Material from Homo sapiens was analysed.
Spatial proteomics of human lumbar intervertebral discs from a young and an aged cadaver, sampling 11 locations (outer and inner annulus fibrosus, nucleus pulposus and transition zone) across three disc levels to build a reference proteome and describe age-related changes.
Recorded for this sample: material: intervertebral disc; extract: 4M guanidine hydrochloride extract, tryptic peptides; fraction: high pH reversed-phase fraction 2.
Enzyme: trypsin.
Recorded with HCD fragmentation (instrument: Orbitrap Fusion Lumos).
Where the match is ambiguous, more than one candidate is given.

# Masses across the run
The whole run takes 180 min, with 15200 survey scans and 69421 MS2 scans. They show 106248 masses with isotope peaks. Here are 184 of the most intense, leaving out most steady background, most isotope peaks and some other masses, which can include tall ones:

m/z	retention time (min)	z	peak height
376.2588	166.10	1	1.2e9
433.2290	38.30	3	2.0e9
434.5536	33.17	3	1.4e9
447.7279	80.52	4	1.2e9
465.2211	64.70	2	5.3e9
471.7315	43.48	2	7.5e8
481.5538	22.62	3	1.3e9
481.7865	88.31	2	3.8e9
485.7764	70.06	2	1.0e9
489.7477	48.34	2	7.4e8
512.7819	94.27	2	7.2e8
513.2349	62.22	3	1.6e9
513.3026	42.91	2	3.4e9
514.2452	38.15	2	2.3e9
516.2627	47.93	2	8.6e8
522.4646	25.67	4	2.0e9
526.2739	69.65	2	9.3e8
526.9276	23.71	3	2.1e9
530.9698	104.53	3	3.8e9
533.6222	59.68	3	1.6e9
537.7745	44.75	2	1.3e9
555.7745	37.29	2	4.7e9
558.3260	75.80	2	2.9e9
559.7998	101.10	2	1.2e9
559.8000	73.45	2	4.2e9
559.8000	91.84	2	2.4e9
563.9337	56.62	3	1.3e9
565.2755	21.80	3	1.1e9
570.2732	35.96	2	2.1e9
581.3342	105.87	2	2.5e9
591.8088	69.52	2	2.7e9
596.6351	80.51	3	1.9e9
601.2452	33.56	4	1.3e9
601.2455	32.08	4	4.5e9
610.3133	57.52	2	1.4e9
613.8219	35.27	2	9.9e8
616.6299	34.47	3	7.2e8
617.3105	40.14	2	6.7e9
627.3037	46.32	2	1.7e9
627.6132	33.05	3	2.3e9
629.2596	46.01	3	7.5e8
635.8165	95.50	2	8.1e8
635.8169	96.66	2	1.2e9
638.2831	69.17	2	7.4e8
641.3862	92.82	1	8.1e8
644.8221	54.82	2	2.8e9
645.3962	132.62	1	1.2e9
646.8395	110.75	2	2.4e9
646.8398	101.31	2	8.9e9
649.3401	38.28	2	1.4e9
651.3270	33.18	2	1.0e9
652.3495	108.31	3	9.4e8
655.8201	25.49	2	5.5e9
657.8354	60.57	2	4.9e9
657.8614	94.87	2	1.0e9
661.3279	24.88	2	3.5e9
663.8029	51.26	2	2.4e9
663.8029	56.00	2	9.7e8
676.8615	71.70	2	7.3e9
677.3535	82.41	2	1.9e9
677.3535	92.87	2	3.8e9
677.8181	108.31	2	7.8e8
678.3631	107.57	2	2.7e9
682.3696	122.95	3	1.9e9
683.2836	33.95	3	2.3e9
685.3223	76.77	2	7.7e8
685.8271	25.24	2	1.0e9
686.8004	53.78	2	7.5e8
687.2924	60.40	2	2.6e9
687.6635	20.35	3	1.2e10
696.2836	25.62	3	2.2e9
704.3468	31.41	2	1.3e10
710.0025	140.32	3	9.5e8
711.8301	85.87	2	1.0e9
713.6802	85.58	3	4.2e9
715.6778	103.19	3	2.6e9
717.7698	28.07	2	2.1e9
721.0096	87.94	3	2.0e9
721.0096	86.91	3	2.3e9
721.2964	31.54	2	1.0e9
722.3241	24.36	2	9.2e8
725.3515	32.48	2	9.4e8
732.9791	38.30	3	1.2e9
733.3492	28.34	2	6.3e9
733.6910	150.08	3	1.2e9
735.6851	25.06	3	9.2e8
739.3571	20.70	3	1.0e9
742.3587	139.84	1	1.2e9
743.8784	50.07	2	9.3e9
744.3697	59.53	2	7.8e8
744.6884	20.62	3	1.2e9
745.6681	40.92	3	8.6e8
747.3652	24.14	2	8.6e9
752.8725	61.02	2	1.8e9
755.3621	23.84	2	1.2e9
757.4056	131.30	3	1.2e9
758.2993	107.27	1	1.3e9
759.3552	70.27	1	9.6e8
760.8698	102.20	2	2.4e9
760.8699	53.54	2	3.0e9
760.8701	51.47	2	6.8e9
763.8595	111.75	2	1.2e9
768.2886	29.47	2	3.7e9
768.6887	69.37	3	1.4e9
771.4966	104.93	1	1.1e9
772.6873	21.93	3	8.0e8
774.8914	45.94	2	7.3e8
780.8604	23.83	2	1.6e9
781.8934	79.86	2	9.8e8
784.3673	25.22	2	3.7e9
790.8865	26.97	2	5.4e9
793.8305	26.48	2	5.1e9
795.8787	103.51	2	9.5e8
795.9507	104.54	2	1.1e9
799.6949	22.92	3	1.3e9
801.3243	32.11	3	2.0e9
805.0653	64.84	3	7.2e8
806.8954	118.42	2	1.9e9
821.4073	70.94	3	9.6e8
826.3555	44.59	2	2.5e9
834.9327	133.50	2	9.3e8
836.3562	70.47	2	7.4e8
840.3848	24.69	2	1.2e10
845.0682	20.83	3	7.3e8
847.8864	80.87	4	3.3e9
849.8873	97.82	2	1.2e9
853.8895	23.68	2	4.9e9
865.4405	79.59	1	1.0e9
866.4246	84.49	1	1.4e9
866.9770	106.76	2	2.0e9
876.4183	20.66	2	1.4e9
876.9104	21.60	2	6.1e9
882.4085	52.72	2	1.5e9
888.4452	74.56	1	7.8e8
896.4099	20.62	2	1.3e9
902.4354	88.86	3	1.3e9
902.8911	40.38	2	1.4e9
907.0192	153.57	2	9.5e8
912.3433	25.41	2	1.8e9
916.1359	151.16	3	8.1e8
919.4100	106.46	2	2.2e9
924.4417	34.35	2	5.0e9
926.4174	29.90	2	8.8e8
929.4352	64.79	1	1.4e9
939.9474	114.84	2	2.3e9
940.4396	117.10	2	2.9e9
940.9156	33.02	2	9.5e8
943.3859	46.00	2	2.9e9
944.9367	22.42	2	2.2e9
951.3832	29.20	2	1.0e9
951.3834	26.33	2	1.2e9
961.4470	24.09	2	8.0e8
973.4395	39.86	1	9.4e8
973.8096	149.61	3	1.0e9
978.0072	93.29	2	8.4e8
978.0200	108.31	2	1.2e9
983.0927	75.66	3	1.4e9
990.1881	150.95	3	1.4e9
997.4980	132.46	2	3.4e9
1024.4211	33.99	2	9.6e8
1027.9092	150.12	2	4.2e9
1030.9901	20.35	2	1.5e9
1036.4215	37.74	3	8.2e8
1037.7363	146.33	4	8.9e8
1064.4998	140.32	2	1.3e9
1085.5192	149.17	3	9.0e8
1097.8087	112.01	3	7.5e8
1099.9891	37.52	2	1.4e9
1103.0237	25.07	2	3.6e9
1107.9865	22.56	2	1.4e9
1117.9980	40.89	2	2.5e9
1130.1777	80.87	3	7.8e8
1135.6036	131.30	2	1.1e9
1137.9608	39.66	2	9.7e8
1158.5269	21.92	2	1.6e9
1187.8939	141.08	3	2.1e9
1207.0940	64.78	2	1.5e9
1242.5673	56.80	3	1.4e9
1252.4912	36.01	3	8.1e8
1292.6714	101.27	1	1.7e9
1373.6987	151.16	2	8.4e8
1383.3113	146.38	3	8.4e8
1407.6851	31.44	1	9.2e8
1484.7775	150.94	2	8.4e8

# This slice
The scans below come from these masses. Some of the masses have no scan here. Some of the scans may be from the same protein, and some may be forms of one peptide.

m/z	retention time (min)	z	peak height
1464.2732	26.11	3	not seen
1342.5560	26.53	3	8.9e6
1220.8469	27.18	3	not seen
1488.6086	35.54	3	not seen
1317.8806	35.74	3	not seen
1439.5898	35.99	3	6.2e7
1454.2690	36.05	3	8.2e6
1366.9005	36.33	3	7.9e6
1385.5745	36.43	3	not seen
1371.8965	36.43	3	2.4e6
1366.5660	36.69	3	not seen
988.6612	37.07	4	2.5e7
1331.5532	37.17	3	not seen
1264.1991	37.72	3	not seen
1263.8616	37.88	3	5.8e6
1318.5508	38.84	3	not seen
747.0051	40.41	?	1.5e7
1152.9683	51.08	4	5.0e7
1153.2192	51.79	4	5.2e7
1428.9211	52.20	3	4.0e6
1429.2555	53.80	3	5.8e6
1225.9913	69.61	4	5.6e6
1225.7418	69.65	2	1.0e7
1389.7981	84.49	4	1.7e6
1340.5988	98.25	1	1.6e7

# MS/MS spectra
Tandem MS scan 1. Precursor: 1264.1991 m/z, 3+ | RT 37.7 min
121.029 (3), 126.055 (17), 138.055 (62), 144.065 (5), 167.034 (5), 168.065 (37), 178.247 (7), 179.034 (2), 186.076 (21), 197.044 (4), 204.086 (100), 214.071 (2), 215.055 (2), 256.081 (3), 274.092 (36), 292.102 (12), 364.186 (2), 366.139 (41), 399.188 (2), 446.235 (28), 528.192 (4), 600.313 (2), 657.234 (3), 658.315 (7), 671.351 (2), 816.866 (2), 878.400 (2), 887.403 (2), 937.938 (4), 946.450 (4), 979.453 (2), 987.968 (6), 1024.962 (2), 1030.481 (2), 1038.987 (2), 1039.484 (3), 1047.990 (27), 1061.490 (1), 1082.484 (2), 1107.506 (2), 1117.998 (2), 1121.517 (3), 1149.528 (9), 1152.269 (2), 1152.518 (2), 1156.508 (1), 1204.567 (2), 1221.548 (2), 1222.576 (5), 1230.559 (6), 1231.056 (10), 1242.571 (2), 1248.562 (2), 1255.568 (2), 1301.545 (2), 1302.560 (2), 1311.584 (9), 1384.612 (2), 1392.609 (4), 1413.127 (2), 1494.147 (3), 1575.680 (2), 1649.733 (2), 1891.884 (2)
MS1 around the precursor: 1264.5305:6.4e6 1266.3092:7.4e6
Peak annotations:
204.086 HexNAc oxonium
138.055 HexNAc fragment oxonium
366.139 HexHexNAc oxonium
168.065 HexNAc-2H2O oxonium
446.235 y4
1047.990 Y1++
186.076 HexNAc-H2O oxonium
1231.056 Y3++ 13C
1311.584 Y4++
1149.528 Y2++
658.315 y6
1230.559 Y3++
144.065 HexNAc fragment oxonium
946.450 Y0++
528.192 Hex2HexNAc oxonium
1392.609 Y5++
364.186 b3
878.400 y8
979.453 y9
1221.548 y11
1107.506 y10
600.313 b5
1891.884 Y0
671.351 b6
Putative peptide: TVYVHANQTGYPDPSSR plus an N-glycan near 1899 Da; its composition is open, probability 0.90
Source protein: Aggrecan core protein (ACAN, P16112)

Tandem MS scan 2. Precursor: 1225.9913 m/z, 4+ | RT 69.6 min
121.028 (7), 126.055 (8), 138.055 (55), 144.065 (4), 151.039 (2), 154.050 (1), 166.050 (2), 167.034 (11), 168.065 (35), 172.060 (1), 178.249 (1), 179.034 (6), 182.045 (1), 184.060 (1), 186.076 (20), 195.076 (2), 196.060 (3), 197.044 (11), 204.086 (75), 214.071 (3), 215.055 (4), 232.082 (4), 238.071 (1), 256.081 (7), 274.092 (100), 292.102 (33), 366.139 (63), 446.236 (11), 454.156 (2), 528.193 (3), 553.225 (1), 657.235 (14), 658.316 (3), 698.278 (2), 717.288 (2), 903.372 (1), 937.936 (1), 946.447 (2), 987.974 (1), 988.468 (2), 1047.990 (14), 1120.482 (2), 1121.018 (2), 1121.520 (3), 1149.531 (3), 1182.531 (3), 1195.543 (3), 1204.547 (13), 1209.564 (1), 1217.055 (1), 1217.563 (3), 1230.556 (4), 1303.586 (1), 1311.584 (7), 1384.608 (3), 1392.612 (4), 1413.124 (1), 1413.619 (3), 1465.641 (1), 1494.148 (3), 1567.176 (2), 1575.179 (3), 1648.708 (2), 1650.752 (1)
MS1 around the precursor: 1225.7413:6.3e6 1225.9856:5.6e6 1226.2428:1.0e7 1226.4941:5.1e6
Peak annotations: none made
Putative peptide: no reliable match

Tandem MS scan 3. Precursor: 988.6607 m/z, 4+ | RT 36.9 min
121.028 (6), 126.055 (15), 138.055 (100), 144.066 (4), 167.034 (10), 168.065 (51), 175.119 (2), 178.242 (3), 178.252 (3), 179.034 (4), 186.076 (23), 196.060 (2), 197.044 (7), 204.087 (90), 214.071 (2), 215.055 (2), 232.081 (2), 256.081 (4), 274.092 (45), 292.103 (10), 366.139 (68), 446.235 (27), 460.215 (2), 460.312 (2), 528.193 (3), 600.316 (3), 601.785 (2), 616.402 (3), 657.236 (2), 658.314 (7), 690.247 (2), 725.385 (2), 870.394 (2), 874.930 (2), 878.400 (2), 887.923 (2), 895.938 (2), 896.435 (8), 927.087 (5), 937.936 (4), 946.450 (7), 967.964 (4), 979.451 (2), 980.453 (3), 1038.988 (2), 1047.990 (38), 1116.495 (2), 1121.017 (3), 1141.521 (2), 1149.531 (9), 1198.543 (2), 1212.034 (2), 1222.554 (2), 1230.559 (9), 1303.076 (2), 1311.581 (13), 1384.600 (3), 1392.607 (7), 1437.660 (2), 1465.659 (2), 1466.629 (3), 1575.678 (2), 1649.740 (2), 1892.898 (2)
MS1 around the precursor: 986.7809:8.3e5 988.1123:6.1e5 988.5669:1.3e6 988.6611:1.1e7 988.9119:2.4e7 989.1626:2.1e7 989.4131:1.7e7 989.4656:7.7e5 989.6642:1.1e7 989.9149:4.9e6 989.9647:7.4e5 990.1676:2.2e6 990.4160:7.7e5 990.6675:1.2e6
Peak annotations:
138.055 HexNAc fragment oxonium
204.087 HexNAc oxonium
366.139 HexHexNAc oxonium
168.065 HexNAc-2H2O oxonium
274.092 NeuAc-H2O oxonium
1047.990 Y1++
446.235 y4
186.076 HexNAc-H2O oxonium
1311.581 Y4++
292.103 NeuAc oxonium
1230.559 Y3++
1149.531 Y2++
896.435 b8-NH3
658.314 y6
946.450 Y0++
1392.607 Y5++
144.066 HexNAc fragment oxonium
528.193 Hex2HexNAc oxonium
1121.017 Y1+Fuc++
980.453 y9 13C
600.316 b5
979.451 y9
878.400 y8
1222.554 Y2+Fuc++
657.236 HexHexNAcNeuAc oxonium
175.119 y1
895.938 y16++
Putative peptide: TVYVHAN[+2059.7349]QTGYPDPSSR, probability 0.90
Source protein: Aggrecan core protein (ACAN, P16112)

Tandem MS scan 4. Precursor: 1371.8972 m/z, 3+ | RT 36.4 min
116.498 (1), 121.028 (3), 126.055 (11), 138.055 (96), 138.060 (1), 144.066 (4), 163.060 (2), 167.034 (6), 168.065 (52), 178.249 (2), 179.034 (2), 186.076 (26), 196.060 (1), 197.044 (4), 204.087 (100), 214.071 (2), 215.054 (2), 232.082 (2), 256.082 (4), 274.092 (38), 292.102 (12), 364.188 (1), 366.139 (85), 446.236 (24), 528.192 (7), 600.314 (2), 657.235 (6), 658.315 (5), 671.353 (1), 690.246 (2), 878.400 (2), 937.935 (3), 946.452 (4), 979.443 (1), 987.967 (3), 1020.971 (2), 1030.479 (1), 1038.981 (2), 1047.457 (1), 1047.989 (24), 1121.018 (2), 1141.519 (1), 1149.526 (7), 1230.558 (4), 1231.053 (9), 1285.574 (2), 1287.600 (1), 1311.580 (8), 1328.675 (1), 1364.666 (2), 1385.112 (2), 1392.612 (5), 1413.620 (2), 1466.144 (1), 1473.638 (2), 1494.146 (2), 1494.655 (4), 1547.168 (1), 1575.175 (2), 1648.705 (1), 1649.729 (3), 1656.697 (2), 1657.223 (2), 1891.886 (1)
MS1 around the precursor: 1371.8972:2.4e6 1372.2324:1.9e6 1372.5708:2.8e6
Peak annotations:
204.087 HexNAc oxonium
138.055 HexNAc fragment oxonium
366.139 HexHexNAc oxonium
168.065 HexNAc-2H2O oxonium
274.092 NeuAc-H2O oxonium
186.076 HexNAc-H2O oxonium
446.236 y4
1047.989 Y1++
292.102 NeuAc oxonium
1231.053 Y3++ 13C
1311.580 Y4++
1149.526 Y2++
528.192 Hex2HexNAc oxonium
657.235 HexHexNAcNeuAc oxonium
658.315 y6
1392.612 Y5++
144.066 HexNAc fragment oxonium
1230.558 Y3++
946.452 Y0++
1121.018 Y1+Fuc++
600.314 b5
878.400 y8
364.188 b3
979.443 y9
671.353 b6
1891.886 Y0
Putative peptide: TVYVHAN[+2221.7878]QTGYPDPSSR, probability 0.90
Source protein: Aggrecan core protein (ACAN, P16112)

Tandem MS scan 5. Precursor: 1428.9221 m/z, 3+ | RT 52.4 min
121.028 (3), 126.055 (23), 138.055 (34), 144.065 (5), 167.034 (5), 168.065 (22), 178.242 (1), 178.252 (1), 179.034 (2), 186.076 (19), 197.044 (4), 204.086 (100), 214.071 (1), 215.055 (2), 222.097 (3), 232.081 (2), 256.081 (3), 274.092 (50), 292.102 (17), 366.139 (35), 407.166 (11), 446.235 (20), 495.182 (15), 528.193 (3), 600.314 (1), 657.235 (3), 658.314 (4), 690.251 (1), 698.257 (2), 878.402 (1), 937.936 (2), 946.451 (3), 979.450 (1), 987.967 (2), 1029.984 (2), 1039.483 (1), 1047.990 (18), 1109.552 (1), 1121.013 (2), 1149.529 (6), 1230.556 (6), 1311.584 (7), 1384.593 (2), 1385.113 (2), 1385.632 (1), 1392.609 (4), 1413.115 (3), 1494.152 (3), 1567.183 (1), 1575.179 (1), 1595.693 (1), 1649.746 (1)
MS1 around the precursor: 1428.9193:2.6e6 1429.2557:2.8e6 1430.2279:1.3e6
Peak annotations:
204.086 HexNAc oxonium
274.092 NeuAc-H2O oxonium
366.139 HexHexNAc oxonium
138.055 HexNAc fragment oxonium
168.065 HexNAc-2H2O oxonium
446.235 y4
186.076 HexNAc-H2O oxonium
1047.990 Y1++
292.102 NeuAc oxonium
1311.584 Y4++
1149.529 Y2++
1230.556 Y3++
144.065 HexNAc fragment oxonium
1392.609 Y5++
658.314 y6
657.235 HexHexNAcNeuAc oxonium
528.193 Hex2HexNAc oxonium
946.451 Y0++
1121.013 Y1+Fuc++
878.402 y8
979.450 y9
600.314 b5
Putative peptide: TVYVHAN[+2391.8569]QTGYPDPSSR with an M+1 precursor, probability 0.90
Source protein: Aggrecan core protein (ACAN, P16112)

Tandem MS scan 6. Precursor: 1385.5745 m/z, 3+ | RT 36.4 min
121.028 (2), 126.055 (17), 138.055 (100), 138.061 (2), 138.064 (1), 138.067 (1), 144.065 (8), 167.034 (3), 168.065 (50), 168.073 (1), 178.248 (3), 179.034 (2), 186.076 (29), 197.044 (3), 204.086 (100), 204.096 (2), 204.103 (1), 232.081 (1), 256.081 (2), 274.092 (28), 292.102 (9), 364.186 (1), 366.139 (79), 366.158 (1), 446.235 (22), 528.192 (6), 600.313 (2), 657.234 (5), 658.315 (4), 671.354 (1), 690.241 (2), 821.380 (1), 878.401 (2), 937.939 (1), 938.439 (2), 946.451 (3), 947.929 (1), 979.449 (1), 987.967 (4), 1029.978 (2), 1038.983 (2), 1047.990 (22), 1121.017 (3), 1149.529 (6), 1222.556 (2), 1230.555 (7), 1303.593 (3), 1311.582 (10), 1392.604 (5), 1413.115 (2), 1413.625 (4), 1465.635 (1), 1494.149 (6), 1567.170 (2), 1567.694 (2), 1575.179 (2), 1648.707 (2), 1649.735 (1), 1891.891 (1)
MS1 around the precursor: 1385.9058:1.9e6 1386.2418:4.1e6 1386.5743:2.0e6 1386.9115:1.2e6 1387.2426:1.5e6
Peak annotations:
204.086 HexNAc oxonium
138.055 HexNAc fragment oxonium
366.139 HexHexNAc oxonium
168.065 HexNAc-2H2O oxonium
186.076 HexNAc-H2O oxonium
274.092 NeuAc-H2O oxonium
1047.990 Y1++
446.235 y4
1311.582 Y4++
292.102 NeuAc oxonium
144.065 HexNAc fragment oxonium
1230.555 Y3++
1149.529 Y2++
528.192 Hex2HexNAc oxonium
657.234 HexHexNAcNeuAc oxonium
1392.604 Y5++
658.315 y6
946.451 Y0++
1121.017 Y1+Fuc++
878.401 y8
1222.556 Y2+Fuc++
600.313 b5
1891.891 Y0
979.449 y9
364.186 b3
821.380 y7
671.354 b6
Putative peptide: TVYVHAN[+2262.8143]QTGYPDPSSR, probability 0.90
Source protein: Aggrecan core protein (ACAN, P16112)

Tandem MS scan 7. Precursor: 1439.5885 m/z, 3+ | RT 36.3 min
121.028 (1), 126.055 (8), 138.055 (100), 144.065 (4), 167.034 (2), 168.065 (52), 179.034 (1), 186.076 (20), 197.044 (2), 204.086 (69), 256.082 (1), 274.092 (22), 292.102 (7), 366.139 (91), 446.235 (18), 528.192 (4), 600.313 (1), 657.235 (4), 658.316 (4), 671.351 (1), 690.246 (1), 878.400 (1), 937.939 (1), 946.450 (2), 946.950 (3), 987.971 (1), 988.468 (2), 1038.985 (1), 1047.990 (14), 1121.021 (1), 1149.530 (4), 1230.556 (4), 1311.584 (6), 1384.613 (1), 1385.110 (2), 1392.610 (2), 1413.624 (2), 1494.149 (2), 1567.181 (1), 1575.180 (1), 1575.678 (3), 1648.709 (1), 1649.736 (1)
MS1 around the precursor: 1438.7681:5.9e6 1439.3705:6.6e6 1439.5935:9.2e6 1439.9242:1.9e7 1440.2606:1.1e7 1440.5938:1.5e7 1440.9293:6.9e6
Peak annotations:
138.055 HexNAc fragment oxonium
366.139 HexHexNAc oxonium
204.086 HexNAc oxonium
168.065 HexNAc-2H2O oxonium
274.092 NeuAc-H2O oxonium
186.076 HexNAc-H2O oxonium
446.235 y4
1047.990 Y1++
292.102 NeuAc oxonium
1311.584 Y4++
1149.530 Y2++
657.235 HexHexNAcNeuAc oxonium
528.192 Hex2HexNAc oxonium
144.065 HexNAc fragment oxonium
1230.556 Y3++
658.316 y6
946.950 Y0++ 13C
1392.610 Y5++
946.450 Y0++
1121.021 Y1+Fuc++
878.400 y8
671.351 b6
600.313 b5
Putative peptide: TVYVHAN[+2424.8671]QTGYPDPSSR, probability 0.90
Source protein: Aggrecan core protein (ACAN, P16112)

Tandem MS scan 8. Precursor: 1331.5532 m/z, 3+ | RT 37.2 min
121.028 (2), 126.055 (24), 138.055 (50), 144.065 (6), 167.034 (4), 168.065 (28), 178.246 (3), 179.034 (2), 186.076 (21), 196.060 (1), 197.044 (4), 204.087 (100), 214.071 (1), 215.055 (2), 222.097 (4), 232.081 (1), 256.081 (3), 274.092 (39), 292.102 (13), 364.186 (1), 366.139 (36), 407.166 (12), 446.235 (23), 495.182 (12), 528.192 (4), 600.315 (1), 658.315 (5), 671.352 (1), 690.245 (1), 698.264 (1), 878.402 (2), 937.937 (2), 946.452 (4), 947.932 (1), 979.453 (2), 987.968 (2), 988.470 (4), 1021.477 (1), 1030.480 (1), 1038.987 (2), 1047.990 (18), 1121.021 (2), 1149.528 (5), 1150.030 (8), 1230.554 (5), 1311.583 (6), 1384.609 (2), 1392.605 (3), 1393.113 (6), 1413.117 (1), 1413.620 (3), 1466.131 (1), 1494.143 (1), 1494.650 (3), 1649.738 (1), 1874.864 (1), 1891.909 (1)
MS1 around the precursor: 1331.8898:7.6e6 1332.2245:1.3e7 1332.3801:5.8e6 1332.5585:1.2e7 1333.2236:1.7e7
Peak annotations:
204.087 HexNAc oxonium
138.055 HexNAc fragment oxonium
274.092 NeuAc-H2O oxonium
366.139 HexHexNAc oxonium
168.065 HexNAc-2H2O oxonium
446.235 y4
186.076 HexNAc-H2O oxonium
1047.990 Y1++
292.102 NeuAc oxonium
1150.030 Y2++ 13C
1393.113 Y5++ 13C
1311.583 Y4++
144.065 HexNAc fragment oxonium
1230.554 Y3++
658.315 y6
1149.528 Y2++
946.452 Y0++
528.192 Hex2HexNAc oxonium
1392.605 Y5++
1121.021 Y1+Fuc++
979.453 y9
878.402 y8
600.315 b5
671.352 b6
1891.909 Y0
364.186 b3
Putative peptide: TVYVHAN[+2100.7615]QTGYPDPSSR, probability 0.90
Source protein: Aggrecan core protein (ACAN, P16112)

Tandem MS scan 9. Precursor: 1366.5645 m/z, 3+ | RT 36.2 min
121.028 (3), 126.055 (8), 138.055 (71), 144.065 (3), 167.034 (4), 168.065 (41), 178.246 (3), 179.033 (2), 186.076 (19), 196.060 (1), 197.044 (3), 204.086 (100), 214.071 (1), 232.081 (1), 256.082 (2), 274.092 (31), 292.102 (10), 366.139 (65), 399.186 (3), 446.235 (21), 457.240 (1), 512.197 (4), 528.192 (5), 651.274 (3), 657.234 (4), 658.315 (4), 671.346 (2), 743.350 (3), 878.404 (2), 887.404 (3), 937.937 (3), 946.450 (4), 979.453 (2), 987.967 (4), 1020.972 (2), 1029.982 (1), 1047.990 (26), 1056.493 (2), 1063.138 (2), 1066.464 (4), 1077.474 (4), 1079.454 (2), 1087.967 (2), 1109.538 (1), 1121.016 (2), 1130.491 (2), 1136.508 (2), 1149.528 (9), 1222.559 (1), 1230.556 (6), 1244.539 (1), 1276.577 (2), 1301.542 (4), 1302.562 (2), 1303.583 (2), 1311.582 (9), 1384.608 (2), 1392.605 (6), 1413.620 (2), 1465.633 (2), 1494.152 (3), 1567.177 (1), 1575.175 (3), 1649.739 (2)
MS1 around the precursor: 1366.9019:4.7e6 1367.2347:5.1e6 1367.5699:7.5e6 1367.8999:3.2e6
Peak annotations:
204.086 HexNAc oxonium
138.055 HexNAc fragment oxonium
366.139 HexHexNAc oxonium
168.065 HexNAc-2H2O oxonium
274.092 NeuAc-H2O oxonium
1047.990 Y1++
446.235 y4
186.076 HexNAc-H2O oxonium
292.102 NeuAc oxonium
1149.528 Y2++
1311.582 Y4++
1230.556 Y3++
1392.605 Y5++
528.192 Hex2HexNAc oxonium
658.315 y6
512.197 HexHexNAcFuc oxonium
657.234 HexHexNAcNeuAc oxonium
946.450 Y0++
144.065 HexNAc fragment oxonium
887.404 y16-NH3++
1121.016 Y1+Fuc++
878.404 y8
671.346 b6
979.453 y9
1222.559 Y2+Fuc++
Putative peptide: TVYVHANQTGYPDPSSR plus an N-glycan near 2206 Da; its composition is open, probability 0.90
Source protein: Aggrecan core protein (ACAN, P16112)

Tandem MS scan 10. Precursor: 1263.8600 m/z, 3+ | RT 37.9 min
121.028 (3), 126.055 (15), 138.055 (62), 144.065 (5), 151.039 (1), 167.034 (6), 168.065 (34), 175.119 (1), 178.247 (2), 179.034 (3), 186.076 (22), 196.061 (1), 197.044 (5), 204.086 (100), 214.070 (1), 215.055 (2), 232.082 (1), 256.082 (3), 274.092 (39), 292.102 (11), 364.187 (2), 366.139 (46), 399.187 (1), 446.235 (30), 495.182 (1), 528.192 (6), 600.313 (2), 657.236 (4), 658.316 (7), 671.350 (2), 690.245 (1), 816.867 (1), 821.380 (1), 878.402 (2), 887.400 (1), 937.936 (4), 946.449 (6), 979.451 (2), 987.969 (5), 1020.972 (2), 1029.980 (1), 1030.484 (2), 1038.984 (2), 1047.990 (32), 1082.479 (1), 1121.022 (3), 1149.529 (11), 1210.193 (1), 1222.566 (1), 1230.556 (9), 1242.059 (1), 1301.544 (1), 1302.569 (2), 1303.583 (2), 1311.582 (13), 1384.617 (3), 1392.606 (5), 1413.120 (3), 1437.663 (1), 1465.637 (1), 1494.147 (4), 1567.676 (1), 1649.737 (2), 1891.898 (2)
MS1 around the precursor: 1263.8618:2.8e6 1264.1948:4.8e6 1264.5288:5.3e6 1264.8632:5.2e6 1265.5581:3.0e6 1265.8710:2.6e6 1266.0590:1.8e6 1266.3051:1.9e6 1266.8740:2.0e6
Peak annotations:
204.086 HexNAc oxonium
138.055 HexNAc fragment oxonium
366.139 HexHexNAc oxonium
274.092 NeuAc-H2O oxonium
168.065 HexNAc-2H2O oxonium
1047.990 Y1++
446.235 y4
186.076 HexNAc-H2O oxonium
1311.582 Y4++
292.102 NeuAc oxonium
1149.529 Y2++
1230.556 Y3++
658.316 y6
946.449 Y0++
528.192 Hex2HexNAc oxonium
144.065 HexNAc fragment oxonium
1392.606 Y5++
657.236 HexHexNAcNeuAc oxonium
1121.022 Y1+Fuc++
600.313 b5
878.402 y8
671.350 b6
979.451 y9
364.187 b3
1891.898 Y0
821.380 y7
1222.566 Y2+Fuc++
175.119 y1
Putative peptide: TVYVHAN[+1897.6821]QTGYPDPSSR, probability 0.90
Source protein: Aggrecan core protein (ACAN, P16112)

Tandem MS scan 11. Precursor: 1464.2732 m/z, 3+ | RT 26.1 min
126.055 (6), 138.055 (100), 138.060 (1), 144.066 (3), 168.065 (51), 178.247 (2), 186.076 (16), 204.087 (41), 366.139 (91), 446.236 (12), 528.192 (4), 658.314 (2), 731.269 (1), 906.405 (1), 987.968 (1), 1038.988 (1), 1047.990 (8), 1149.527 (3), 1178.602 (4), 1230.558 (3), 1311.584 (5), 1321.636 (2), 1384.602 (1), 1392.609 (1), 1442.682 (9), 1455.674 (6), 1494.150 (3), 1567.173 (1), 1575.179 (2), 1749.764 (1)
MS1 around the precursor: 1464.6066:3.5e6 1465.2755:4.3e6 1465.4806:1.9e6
Peak annotations: none made
Putative peptide: no confident match

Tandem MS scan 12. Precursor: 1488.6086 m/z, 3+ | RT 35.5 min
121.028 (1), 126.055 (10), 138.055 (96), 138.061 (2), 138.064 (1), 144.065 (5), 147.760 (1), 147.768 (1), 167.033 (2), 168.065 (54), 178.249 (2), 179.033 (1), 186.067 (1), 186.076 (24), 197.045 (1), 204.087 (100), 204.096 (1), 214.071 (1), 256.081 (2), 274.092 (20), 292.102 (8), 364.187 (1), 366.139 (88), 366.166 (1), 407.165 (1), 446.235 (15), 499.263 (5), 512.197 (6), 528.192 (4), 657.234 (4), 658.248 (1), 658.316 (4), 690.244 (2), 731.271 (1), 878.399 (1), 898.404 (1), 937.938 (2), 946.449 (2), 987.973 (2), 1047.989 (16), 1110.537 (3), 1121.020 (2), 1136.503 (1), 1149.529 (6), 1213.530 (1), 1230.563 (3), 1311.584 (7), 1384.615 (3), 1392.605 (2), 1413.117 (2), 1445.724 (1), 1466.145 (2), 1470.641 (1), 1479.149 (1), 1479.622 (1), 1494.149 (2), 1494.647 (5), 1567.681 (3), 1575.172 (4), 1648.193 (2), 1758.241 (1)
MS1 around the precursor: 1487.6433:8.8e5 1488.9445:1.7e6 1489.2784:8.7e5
Peak annotations:
204.087 HexNAc oxonium
138.055 HexNAc fragment oxonium
366.139 HexHexNAc oxonium
168.065 HexNAc-2H2O oxonium
186.076 HexNAc-H2O oxonium
274.092 NeuAc-H2O oxonium
1047.989 Y1++
446.235 y4
292.102 NeuAc oxonium
1311.584 Y4++
512.197 HexHexNAcFuc oxonium
1149.529 Y2++
144.065 HexNAc fragment oxonium
499.263 int(VYVH)
658.316 y6
528.192 Hex2HexNAc oxonium
657.234 HexHexNAcNeuAc oxonium
1230.563 Y3++
1392.605 Y5++
1121.020 Y1+Fuc++
946.449 Y0++
878.399 y8
364.187 b3
Putative peptide: TVYVHANQTGYPDPSSR plus an N-glycan near 2571 Da; its composition is open, taking the precursor as the M+1 isotope peak, probability 0.90
Source protein: Aggrecan core protein (ACAN, P16112)

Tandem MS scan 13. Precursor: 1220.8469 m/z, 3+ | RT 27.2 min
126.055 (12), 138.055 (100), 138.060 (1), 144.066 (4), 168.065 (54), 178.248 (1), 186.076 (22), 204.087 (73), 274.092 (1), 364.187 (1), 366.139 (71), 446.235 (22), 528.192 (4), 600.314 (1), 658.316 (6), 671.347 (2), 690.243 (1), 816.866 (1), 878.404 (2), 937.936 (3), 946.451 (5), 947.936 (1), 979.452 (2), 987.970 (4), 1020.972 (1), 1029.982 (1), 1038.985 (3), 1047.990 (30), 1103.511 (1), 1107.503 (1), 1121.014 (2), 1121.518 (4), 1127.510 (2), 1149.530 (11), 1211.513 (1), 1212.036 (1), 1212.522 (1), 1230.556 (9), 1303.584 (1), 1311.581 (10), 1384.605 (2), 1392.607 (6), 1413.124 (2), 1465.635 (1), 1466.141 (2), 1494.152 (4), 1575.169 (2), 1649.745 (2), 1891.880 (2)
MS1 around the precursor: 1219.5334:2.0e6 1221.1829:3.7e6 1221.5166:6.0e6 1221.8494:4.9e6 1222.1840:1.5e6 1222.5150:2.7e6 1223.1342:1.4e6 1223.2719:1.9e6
Peak annotations:
138.055 HexNAc fragment oxonium
204.087 HexNAc oxonium
366.139 HexHexNAc oxonium
168.065 HexNAc-2H2O oxonium
1047.990 Y1++
186.076 HexNAc-H2O oxonium
446.235 y4
1149.530 Y2++
1311.581 Y4++
1230.556 Y3++
1392.607 Y5++
658.316 y6
946.451 Y0++
1121.518 Y1+Fuc++ 13C
144.066 HexNAc fragment oxonium
528.192 Hex2HexNAc oxonium
1121.014 Y1+Fuc++
878.404 y8
979.452 y9
671.347 b6
1891.880 Y0
600.314 b5
364.187 b3
1107.503 y10
Putative peptide: TVYVHAN[+1768.6395]QTGYPDPSSR, probability 0.90
Source protein: Aggrecan core protein (ACAN, P16112)

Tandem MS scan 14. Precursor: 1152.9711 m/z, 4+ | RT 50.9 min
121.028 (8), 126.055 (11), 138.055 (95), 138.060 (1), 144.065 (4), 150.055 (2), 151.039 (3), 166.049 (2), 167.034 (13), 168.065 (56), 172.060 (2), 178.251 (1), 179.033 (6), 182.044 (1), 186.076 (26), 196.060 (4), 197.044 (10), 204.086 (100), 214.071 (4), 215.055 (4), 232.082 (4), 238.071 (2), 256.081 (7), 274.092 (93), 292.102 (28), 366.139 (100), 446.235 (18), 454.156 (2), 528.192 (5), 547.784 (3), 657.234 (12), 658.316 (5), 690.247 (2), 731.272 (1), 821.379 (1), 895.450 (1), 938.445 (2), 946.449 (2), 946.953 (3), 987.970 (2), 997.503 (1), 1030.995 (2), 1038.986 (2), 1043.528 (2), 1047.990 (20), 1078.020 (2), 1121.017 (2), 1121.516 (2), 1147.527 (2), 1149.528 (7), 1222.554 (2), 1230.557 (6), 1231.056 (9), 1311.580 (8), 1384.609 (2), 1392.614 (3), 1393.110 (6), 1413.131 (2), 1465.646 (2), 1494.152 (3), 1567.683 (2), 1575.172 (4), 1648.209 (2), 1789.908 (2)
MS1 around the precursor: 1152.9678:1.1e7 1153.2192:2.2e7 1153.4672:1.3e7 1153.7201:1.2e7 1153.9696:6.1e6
Peak annotations: none made
Putative peptide: none found

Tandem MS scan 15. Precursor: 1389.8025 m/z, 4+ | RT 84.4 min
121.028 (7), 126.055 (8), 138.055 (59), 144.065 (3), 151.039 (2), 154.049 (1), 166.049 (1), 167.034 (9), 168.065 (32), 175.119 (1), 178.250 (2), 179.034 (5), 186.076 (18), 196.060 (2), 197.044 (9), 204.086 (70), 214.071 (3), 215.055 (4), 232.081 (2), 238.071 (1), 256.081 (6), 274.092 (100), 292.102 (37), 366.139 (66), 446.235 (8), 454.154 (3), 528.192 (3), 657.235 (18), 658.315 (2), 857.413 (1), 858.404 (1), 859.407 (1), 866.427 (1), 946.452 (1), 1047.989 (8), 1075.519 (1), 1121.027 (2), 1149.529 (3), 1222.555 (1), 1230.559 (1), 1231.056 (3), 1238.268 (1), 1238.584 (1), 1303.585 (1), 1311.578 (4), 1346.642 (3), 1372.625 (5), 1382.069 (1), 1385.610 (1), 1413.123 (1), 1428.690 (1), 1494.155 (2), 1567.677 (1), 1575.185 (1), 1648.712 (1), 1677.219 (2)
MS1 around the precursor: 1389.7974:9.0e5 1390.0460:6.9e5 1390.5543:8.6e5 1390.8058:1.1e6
Peak annotations: none made
Putative peptide: no confident match

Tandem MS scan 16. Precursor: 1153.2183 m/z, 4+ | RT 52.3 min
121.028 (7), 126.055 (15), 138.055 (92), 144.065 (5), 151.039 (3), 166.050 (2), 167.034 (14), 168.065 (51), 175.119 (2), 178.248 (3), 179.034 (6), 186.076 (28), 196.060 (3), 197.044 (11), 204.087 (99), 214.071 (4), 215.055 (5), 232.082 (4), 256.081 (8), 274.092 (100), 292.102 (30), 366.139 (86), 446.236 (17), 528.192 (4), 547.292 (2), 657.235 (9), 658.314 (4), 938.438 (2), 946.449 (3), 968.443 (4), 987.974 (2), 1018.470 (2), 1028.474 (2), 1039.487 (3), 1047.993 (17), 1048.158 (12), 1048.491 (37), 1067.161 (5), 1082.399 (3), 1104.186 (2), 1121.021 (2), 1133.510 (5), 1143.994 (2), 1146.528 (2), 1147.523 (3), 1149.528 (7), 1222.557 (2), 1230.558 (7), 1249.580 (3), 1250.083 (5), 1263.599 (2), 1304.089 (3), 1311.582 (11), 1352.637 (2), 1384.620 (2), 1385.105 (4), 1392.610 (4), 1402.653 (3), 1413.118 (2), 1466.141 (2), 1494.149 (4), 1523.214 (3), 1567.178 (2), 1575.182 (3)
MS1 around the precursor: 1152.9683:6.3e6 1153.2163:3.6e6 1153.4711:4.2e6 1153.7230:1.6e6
Peak annotations: none made
Putative peptide: no peptide assigned

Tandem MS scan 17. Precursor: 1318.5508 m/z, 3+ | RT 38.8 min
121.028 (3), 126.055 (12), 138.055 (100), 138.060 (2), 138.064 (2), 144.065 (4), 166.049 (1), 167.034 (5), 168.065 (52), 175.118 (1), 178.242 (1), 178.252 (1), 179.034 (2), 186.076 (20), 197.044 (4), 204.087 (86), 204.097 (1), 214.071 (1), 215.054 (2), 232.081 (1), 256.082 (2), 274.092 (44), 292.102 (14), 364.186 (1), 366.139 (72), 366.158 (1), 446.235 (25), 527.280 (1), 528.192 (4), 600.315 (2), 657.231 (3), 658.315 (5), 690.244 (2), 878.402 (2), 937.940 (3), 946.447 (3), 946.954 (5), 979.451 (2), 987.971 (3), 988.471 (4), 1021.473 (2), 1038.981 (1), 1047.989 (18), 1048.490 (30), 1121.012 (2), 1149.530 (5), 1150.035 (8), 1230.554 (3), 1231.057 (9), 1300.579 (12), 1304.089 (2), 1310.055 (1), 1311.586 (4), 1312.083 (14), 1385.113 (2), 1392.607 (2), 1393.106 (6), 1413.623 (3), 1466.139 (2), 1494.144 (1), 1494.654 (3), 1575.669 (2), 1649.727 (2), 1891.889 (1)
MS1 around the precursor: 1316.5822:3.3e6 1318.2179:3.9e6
Peak annotations:
138.055 HexNAc fragment oxonium
204.087 HexNAc oxonium
366.139 HexHexNAc oxonium
168.065 HexNAc-2H2O oxonium
274.092 NeuAc-H2O oxonium
1048.490 Y1++ 13C
446.235 y4
186.076 HexNAc-H2O oxonium
1047.989 Y1++
1312.083 Y4++ 13C
292.102 NeuAc oxonium
1231.057 Y3++ 13C
1150.035 Y2++ 13C
1393.106 Y5++ 13C
1149.530 Y2++
658.315 y6
946.954 Y0++ 13C
1311.586 Y4++
144.065 HexNAc fragment oxonium
528.192 Hex2HexNAc oxonium
657.231 HexHexNAcNeuAc oxonium
1230.554 Y3++
946.447 Y0++
600.315 b5
1121.012 Y1+Fuc++
979.451 y9
1392.607 Y5++
878.402 y8
175.118 y1
1891.889 Y0
364.186 b3
Putative peptide: TVYVHAN[+2059.7349]QTGYPDPSSR with an M+2 precursor, probability 0.90
Source protein: Aggrecan core protein (ACAN, P16112)

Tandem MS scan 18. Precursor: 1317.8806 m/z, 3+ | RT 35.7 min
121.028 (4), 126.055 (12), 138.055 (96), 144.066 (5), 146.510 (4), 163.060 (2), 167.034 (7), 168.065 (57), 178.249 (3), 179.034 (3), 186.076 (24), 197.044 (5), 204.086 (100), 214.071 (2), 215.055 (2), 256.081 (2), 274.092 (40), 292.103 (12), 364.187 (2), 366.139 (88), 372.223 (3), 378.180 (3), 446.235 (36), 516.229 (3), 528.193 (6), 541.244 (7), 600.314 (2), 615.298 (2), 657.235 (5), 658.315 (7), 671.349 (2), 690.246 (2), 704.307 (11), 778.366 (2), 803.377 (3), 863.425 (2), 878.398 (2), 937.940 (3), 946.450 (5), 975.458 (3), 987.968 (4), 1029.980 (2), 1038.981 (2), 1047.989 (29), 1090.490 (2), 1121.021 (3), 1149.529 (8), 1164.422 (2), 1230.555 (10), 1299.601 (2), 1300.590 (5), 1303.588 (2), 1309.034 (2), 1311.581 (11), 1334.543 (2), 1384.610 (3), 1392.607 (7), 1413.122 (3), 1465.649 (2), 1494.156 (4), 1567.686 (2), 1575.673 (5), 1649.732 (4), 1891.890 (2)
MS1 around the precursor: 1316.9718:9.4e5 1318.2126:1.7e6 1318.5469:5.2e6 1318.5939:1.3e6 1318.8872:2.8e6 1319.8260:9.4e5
Peak annotations:
204.086 HexNAc oxonium
138.055 HexNAc fragment oxonium
366.139 HexHexNAc oxonium
168.065 HexNAc-2H2O oxonium
274.092 NeuAc-H2O oxonium
446.235 y4
1047.989 Y1++
186.076 HexNAc-H2O oxonium
292.103 NeuAc oxonium
1311.581 Y4++
1230.555 Y3++
1149.529 Y2++
1392.607 Y5++
658.315 y6
528.193 Hex2HexNAc oxonium
946.450 Y0++
144.066 HexNAc fragment oxonium
657.235 HexHexNAcNeuAc oxonium
1121.021 Y1+Fuc++
878.398 y8
671.349 b6
364.187 b3
600.314 b5
1891.890 Y0
Putative peptide: TVYVHAN[+2059.7349]QTGYPDPSSR, probability 0.90
Source protein: Aggrecan core protein (ACAN, P16112)

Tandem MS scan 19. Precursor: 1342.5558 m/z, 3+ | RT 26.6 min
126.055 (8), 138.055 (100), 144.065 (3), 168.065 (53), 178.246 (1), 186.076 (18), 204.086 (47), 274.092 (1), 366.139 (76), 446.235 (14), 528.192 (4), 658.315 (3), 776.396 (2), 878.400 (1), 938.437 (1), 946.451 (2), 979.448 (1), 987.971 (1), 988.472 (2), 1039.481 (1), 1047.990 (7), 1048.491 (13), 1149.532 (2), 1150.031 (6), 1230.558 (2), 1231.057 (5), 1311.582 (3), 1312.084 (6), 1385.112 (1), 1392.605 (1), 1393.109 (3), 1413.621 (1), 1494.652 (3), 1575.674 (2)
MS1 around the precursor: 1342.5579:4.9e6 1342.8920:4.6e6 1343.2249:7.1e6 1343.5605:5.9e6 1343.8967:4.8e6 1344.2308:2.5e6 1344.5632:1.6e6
Peak annotations:
138.055 HexNAc fragment oxonium
366.139 HexHexNAc oxonium
168.065 HexNAc-2H2O oxonium
204.086 HexNAc oxonium
186.076 HexNAc-H2O oxonium
446.235 y4
1048.491 Y1++ 13C
1047.990 Y1++
1312.084 Y4++ 13C
1150.031 Y2++ 13C
528.192 Hex2HexNAc oxonium
144.065 HexNAc fragment oxonium
1393.109 Y5++ 13C
658.315 y6
1311.582 Y4++
1149.532 Y2++
946.451 Y0++
1230.558 Y3++
1392.605 Y5++
878.400 y8
979.448 y9
Putative peptide: TVYVHANQTGYPDPSSR with an N-glycan of about 2134 Da, composition not settled, probability 0.90
Source protein: Aggrecan core protein (ACAN, P16112)

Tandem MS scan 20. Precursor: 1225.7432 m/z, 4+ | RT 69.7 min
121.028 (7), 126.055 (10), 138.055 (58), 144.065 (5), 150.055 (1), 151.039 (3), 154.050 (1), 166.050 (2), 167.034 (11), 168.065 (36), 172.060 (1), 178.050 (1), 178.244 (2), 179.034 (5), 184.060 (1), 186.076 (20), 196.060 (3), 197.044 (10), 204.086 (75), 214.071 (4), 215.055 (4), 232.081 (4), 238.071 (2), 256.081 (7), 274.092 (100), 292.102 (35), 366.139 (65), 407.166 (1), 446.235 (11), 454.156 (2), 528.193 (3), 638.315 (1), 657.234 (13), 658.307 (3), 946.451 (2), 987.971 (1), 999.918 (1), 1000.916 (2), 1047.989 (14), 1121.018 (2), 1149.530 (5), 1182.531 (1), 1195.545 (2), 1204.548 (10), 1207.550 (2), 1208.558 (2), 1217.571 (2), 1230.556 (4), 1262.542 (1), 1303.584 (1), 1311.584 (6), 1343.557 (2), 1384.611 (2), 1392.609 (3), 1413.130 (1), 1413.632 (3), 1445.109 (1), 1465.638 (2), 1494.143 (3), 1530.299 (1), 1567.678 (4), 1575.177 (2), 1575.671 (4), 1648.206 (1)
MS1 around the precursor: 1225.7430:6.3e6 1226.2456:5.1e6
Peak annotations: none made
Putative peptide: unassigned

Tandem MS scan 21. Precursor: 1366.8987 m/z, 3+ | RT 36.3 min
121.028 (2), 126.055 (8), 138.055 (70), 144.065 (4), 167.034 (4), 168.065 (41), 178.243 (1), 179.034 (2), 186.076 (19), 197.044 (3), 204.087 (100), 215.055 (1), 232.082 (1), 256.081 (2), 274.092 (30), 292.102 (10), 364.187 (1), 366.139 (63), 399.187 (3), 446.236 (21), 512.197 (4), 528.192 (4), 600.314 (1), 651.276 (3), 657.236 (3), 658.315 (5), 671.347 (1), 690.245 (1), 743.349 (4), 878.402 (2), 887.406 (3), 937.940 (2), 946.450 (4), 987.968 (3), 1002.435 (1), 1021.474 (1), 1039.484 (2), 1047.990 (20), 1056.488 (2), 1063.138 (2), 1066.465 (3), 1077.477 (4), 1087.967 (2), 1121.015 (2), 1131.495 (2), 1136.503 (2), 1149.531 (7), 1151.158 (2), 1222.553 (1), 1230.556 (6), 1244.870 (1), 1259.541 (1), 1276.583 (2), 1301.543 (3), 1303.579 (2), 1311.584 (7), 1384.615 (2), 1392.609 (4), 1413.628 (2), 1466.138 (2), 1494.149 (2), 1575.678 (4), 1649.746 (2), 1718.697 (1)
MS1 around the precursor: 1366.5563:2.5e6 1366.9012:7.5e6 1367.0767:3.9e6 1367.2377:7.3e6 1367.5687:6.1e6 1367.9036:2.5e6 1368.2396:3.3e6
Peak annotations:
204.087 HexNAc oxonium
138.055 HexNAc fragment oxonium
366.139 HexHexNAc oxonium
168.065 HexNAc-2H2O oxonium
274.092 NeuAc-H2O oxonium
446.236 y4
1047.990 Y1++
186.076 HexNAc-H2O oxonium
292.102 NeuAc oxonium
1311.584 Y4++
1149.531 Y2++
1230.556 Y3++
658.315 y6
528.192 Hex2HexNAc oxonium
512.197 HexHexNAcFuc oxonium
1392.609 Y5++
946.450 Y0++
144.065 HexNAc fragment oxonium
887.406 y16-NH3++
657.236 HexHexNAcNeuAc oxonium
1121.015 Y1+Fuc++
878.402 y8
671.347 b6
364.187 b3
1222.553 Y2+Fuc++
600.314 b5
Putative peptide: TVYVHANQTGYPDPSSR with an N-glycan of about 2206 Da, composition not settled, taking the precursor as the M+1 isotope peak, probability 0.90
Source protein: Aggrecan core protein (ACAN, P16112)

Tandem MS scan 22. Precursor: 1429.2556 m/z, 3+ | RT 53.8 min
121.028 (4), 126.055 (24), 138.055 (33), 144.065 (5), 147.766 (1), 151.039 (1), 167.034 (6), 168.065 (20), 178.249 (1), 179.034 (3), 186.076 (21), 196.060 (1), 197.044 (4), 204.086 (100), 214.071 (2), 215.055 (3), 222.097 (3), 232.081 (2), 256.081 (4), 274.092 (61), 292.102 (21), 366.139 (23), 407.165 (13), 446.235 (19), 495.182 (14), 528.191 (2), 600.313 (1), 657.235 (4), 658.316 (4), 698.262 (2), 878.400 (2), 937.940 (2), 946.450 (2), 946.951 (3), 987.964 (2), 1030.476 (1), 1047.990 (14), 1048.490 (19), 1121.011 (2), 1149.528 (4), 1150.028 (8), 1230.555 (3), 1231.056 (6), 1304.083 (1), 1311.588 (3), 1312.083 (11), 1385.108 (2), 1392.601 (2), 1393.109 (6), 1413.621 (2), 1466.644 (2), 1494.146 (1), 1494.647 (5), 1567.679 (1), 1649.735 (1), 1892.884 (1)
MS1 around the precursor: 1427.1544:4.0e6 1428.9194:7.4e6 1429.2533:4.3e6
Peak annotations:
204.086 HexNAc oxonium
274.092 NeuAc-H2O oxonium
138.055 HexNAc fragment oxonium
366.139 HexHexNAc oxonium
292.102 NeuAc oxonium
186.076 HexNAc-H2O oxonium
168.065 HexNAc-2H2O oxonium
1048.490 Y1++ 13C
446.235 y4
1047.990 Y1++
1312.083 Y4++ 13C
1150.028 Y2++ 13C
1231.056 Y3++ 13C
1393.109 Y5++ 13C
144.065 HexNAc fragment oxonium
1149.528 Y2++
658.316 y6
657.235 HexHexNAcNeuAc oxonium
946.951 Y0++ 13C
1311.588 Y4++
1230.555 Y3++
1392.601 Y5++
528.191 Hex2HexNAc oxonium
946.450 Y0++
1121.011 Y1+Fuc++
878.400 y8
600.313 b5
Putative peptide: TVYVHAN[+2391.8569]QTGYPDPSSR with an M+2 precursor, probability 0.90
Source protein: Aggrecan core protein (ACAN, P16112)

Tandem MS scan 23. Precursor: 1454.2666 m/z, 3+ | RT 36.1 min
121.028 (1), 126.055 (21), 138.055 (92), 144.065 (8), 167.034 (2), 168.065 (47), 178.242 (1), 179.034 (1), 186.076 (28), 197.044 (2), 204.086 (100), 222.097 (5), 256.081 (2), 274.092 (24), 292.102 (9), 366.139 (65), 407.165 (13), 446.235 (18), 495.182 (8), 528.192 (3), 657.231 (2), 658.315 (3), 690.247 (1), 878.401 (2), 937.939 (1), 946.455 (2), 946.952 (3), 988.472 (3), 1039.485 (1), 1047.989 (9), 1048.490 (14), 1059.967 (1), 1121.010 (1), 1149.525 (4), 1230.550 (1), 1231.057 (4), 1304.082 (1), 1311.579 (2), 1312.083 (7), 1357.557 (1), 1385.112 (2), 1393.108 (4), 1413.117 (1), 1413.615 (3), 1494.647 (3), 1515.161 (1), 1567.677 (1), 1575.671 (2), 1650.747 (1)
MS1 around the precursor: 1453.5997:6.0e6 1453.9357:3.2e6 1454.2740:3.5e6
Peak annotations: none made
Putative peptide: no confident match

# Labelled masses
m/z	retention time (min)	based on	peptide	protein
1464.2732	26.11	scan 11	not assigned	-
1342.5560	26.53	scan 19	TVYVHANQTGYPDPSSR carrying about 2134 Da of N-glycan of unsettled composition	ACAN
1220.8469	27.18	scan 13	TVYVHAN[+1768.6395]QTGYPDPSSR	ACAN
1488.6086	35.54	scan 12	TVYVHANQTGYPDPSSR carrying about 2571 Da of N-glycan of unsettled composition, taking the precursor as the M+1 isotope peak	ACAN
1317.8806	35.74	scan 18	TVYVHAN[+2059.7349]QTGYPDPSSR	ACAN
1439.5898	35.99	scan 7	TVYVHAN[+2424.8671]QTGYPDPSSR	ACAN
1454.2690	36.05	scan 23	not assigned	-
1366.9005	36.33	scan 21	TVYVHANQTGYPDPSSR carrying about 2206 Da of N-glycan of unsettled composition, taking the precursor as the M+1 isotope peak	ACAN
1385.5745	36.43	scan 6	TVYVHAN[+2262.8143]QTGYPDPSSR	ACAN
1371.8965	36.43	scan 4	TVYVHAN[+2221.7878]QTGYPDPSSR	ACAN
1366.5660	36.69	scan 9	TVYVHANQTGYPDPSSR plus an N-glycan near 2206 Da; its composition is open	ACAN
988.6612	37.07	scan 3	TVYVHAN[+2059.7349]QTGYPDPSSR	ACAN
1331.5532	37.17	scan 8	TVYVHAN[+2100.7615]QTGYPDPSSR	ACAN
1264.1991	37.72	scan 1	TVYVHANQTGYPDPSSR with an N-glycan of about 1899 Da, composition not settled	ACAN
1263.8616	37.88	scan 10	TVYVHAN[+1897.6821]QTGYPDPSSR	ACAN
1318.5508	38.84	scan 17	TVYVHAN[+2059.7349]QTGYPDPSSR with an M+2 precursor	ACAN
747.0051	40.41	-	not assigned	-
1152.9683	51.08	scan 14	not assigned	-
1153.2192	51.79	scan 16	not assigned	-
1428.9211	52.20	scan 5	TVYVHAN[+2391.8569]QTGYPDPSSR with an M+1 precursor	ACAN
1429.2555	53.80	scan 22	TVYVHAN[+2391.8569]QTGYPDPSSR with an M+2 precursor	ACAN
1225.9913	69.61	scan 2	not assigned	-
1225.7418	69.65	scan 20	not assigned	-
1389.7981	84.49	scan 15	not assigned	-
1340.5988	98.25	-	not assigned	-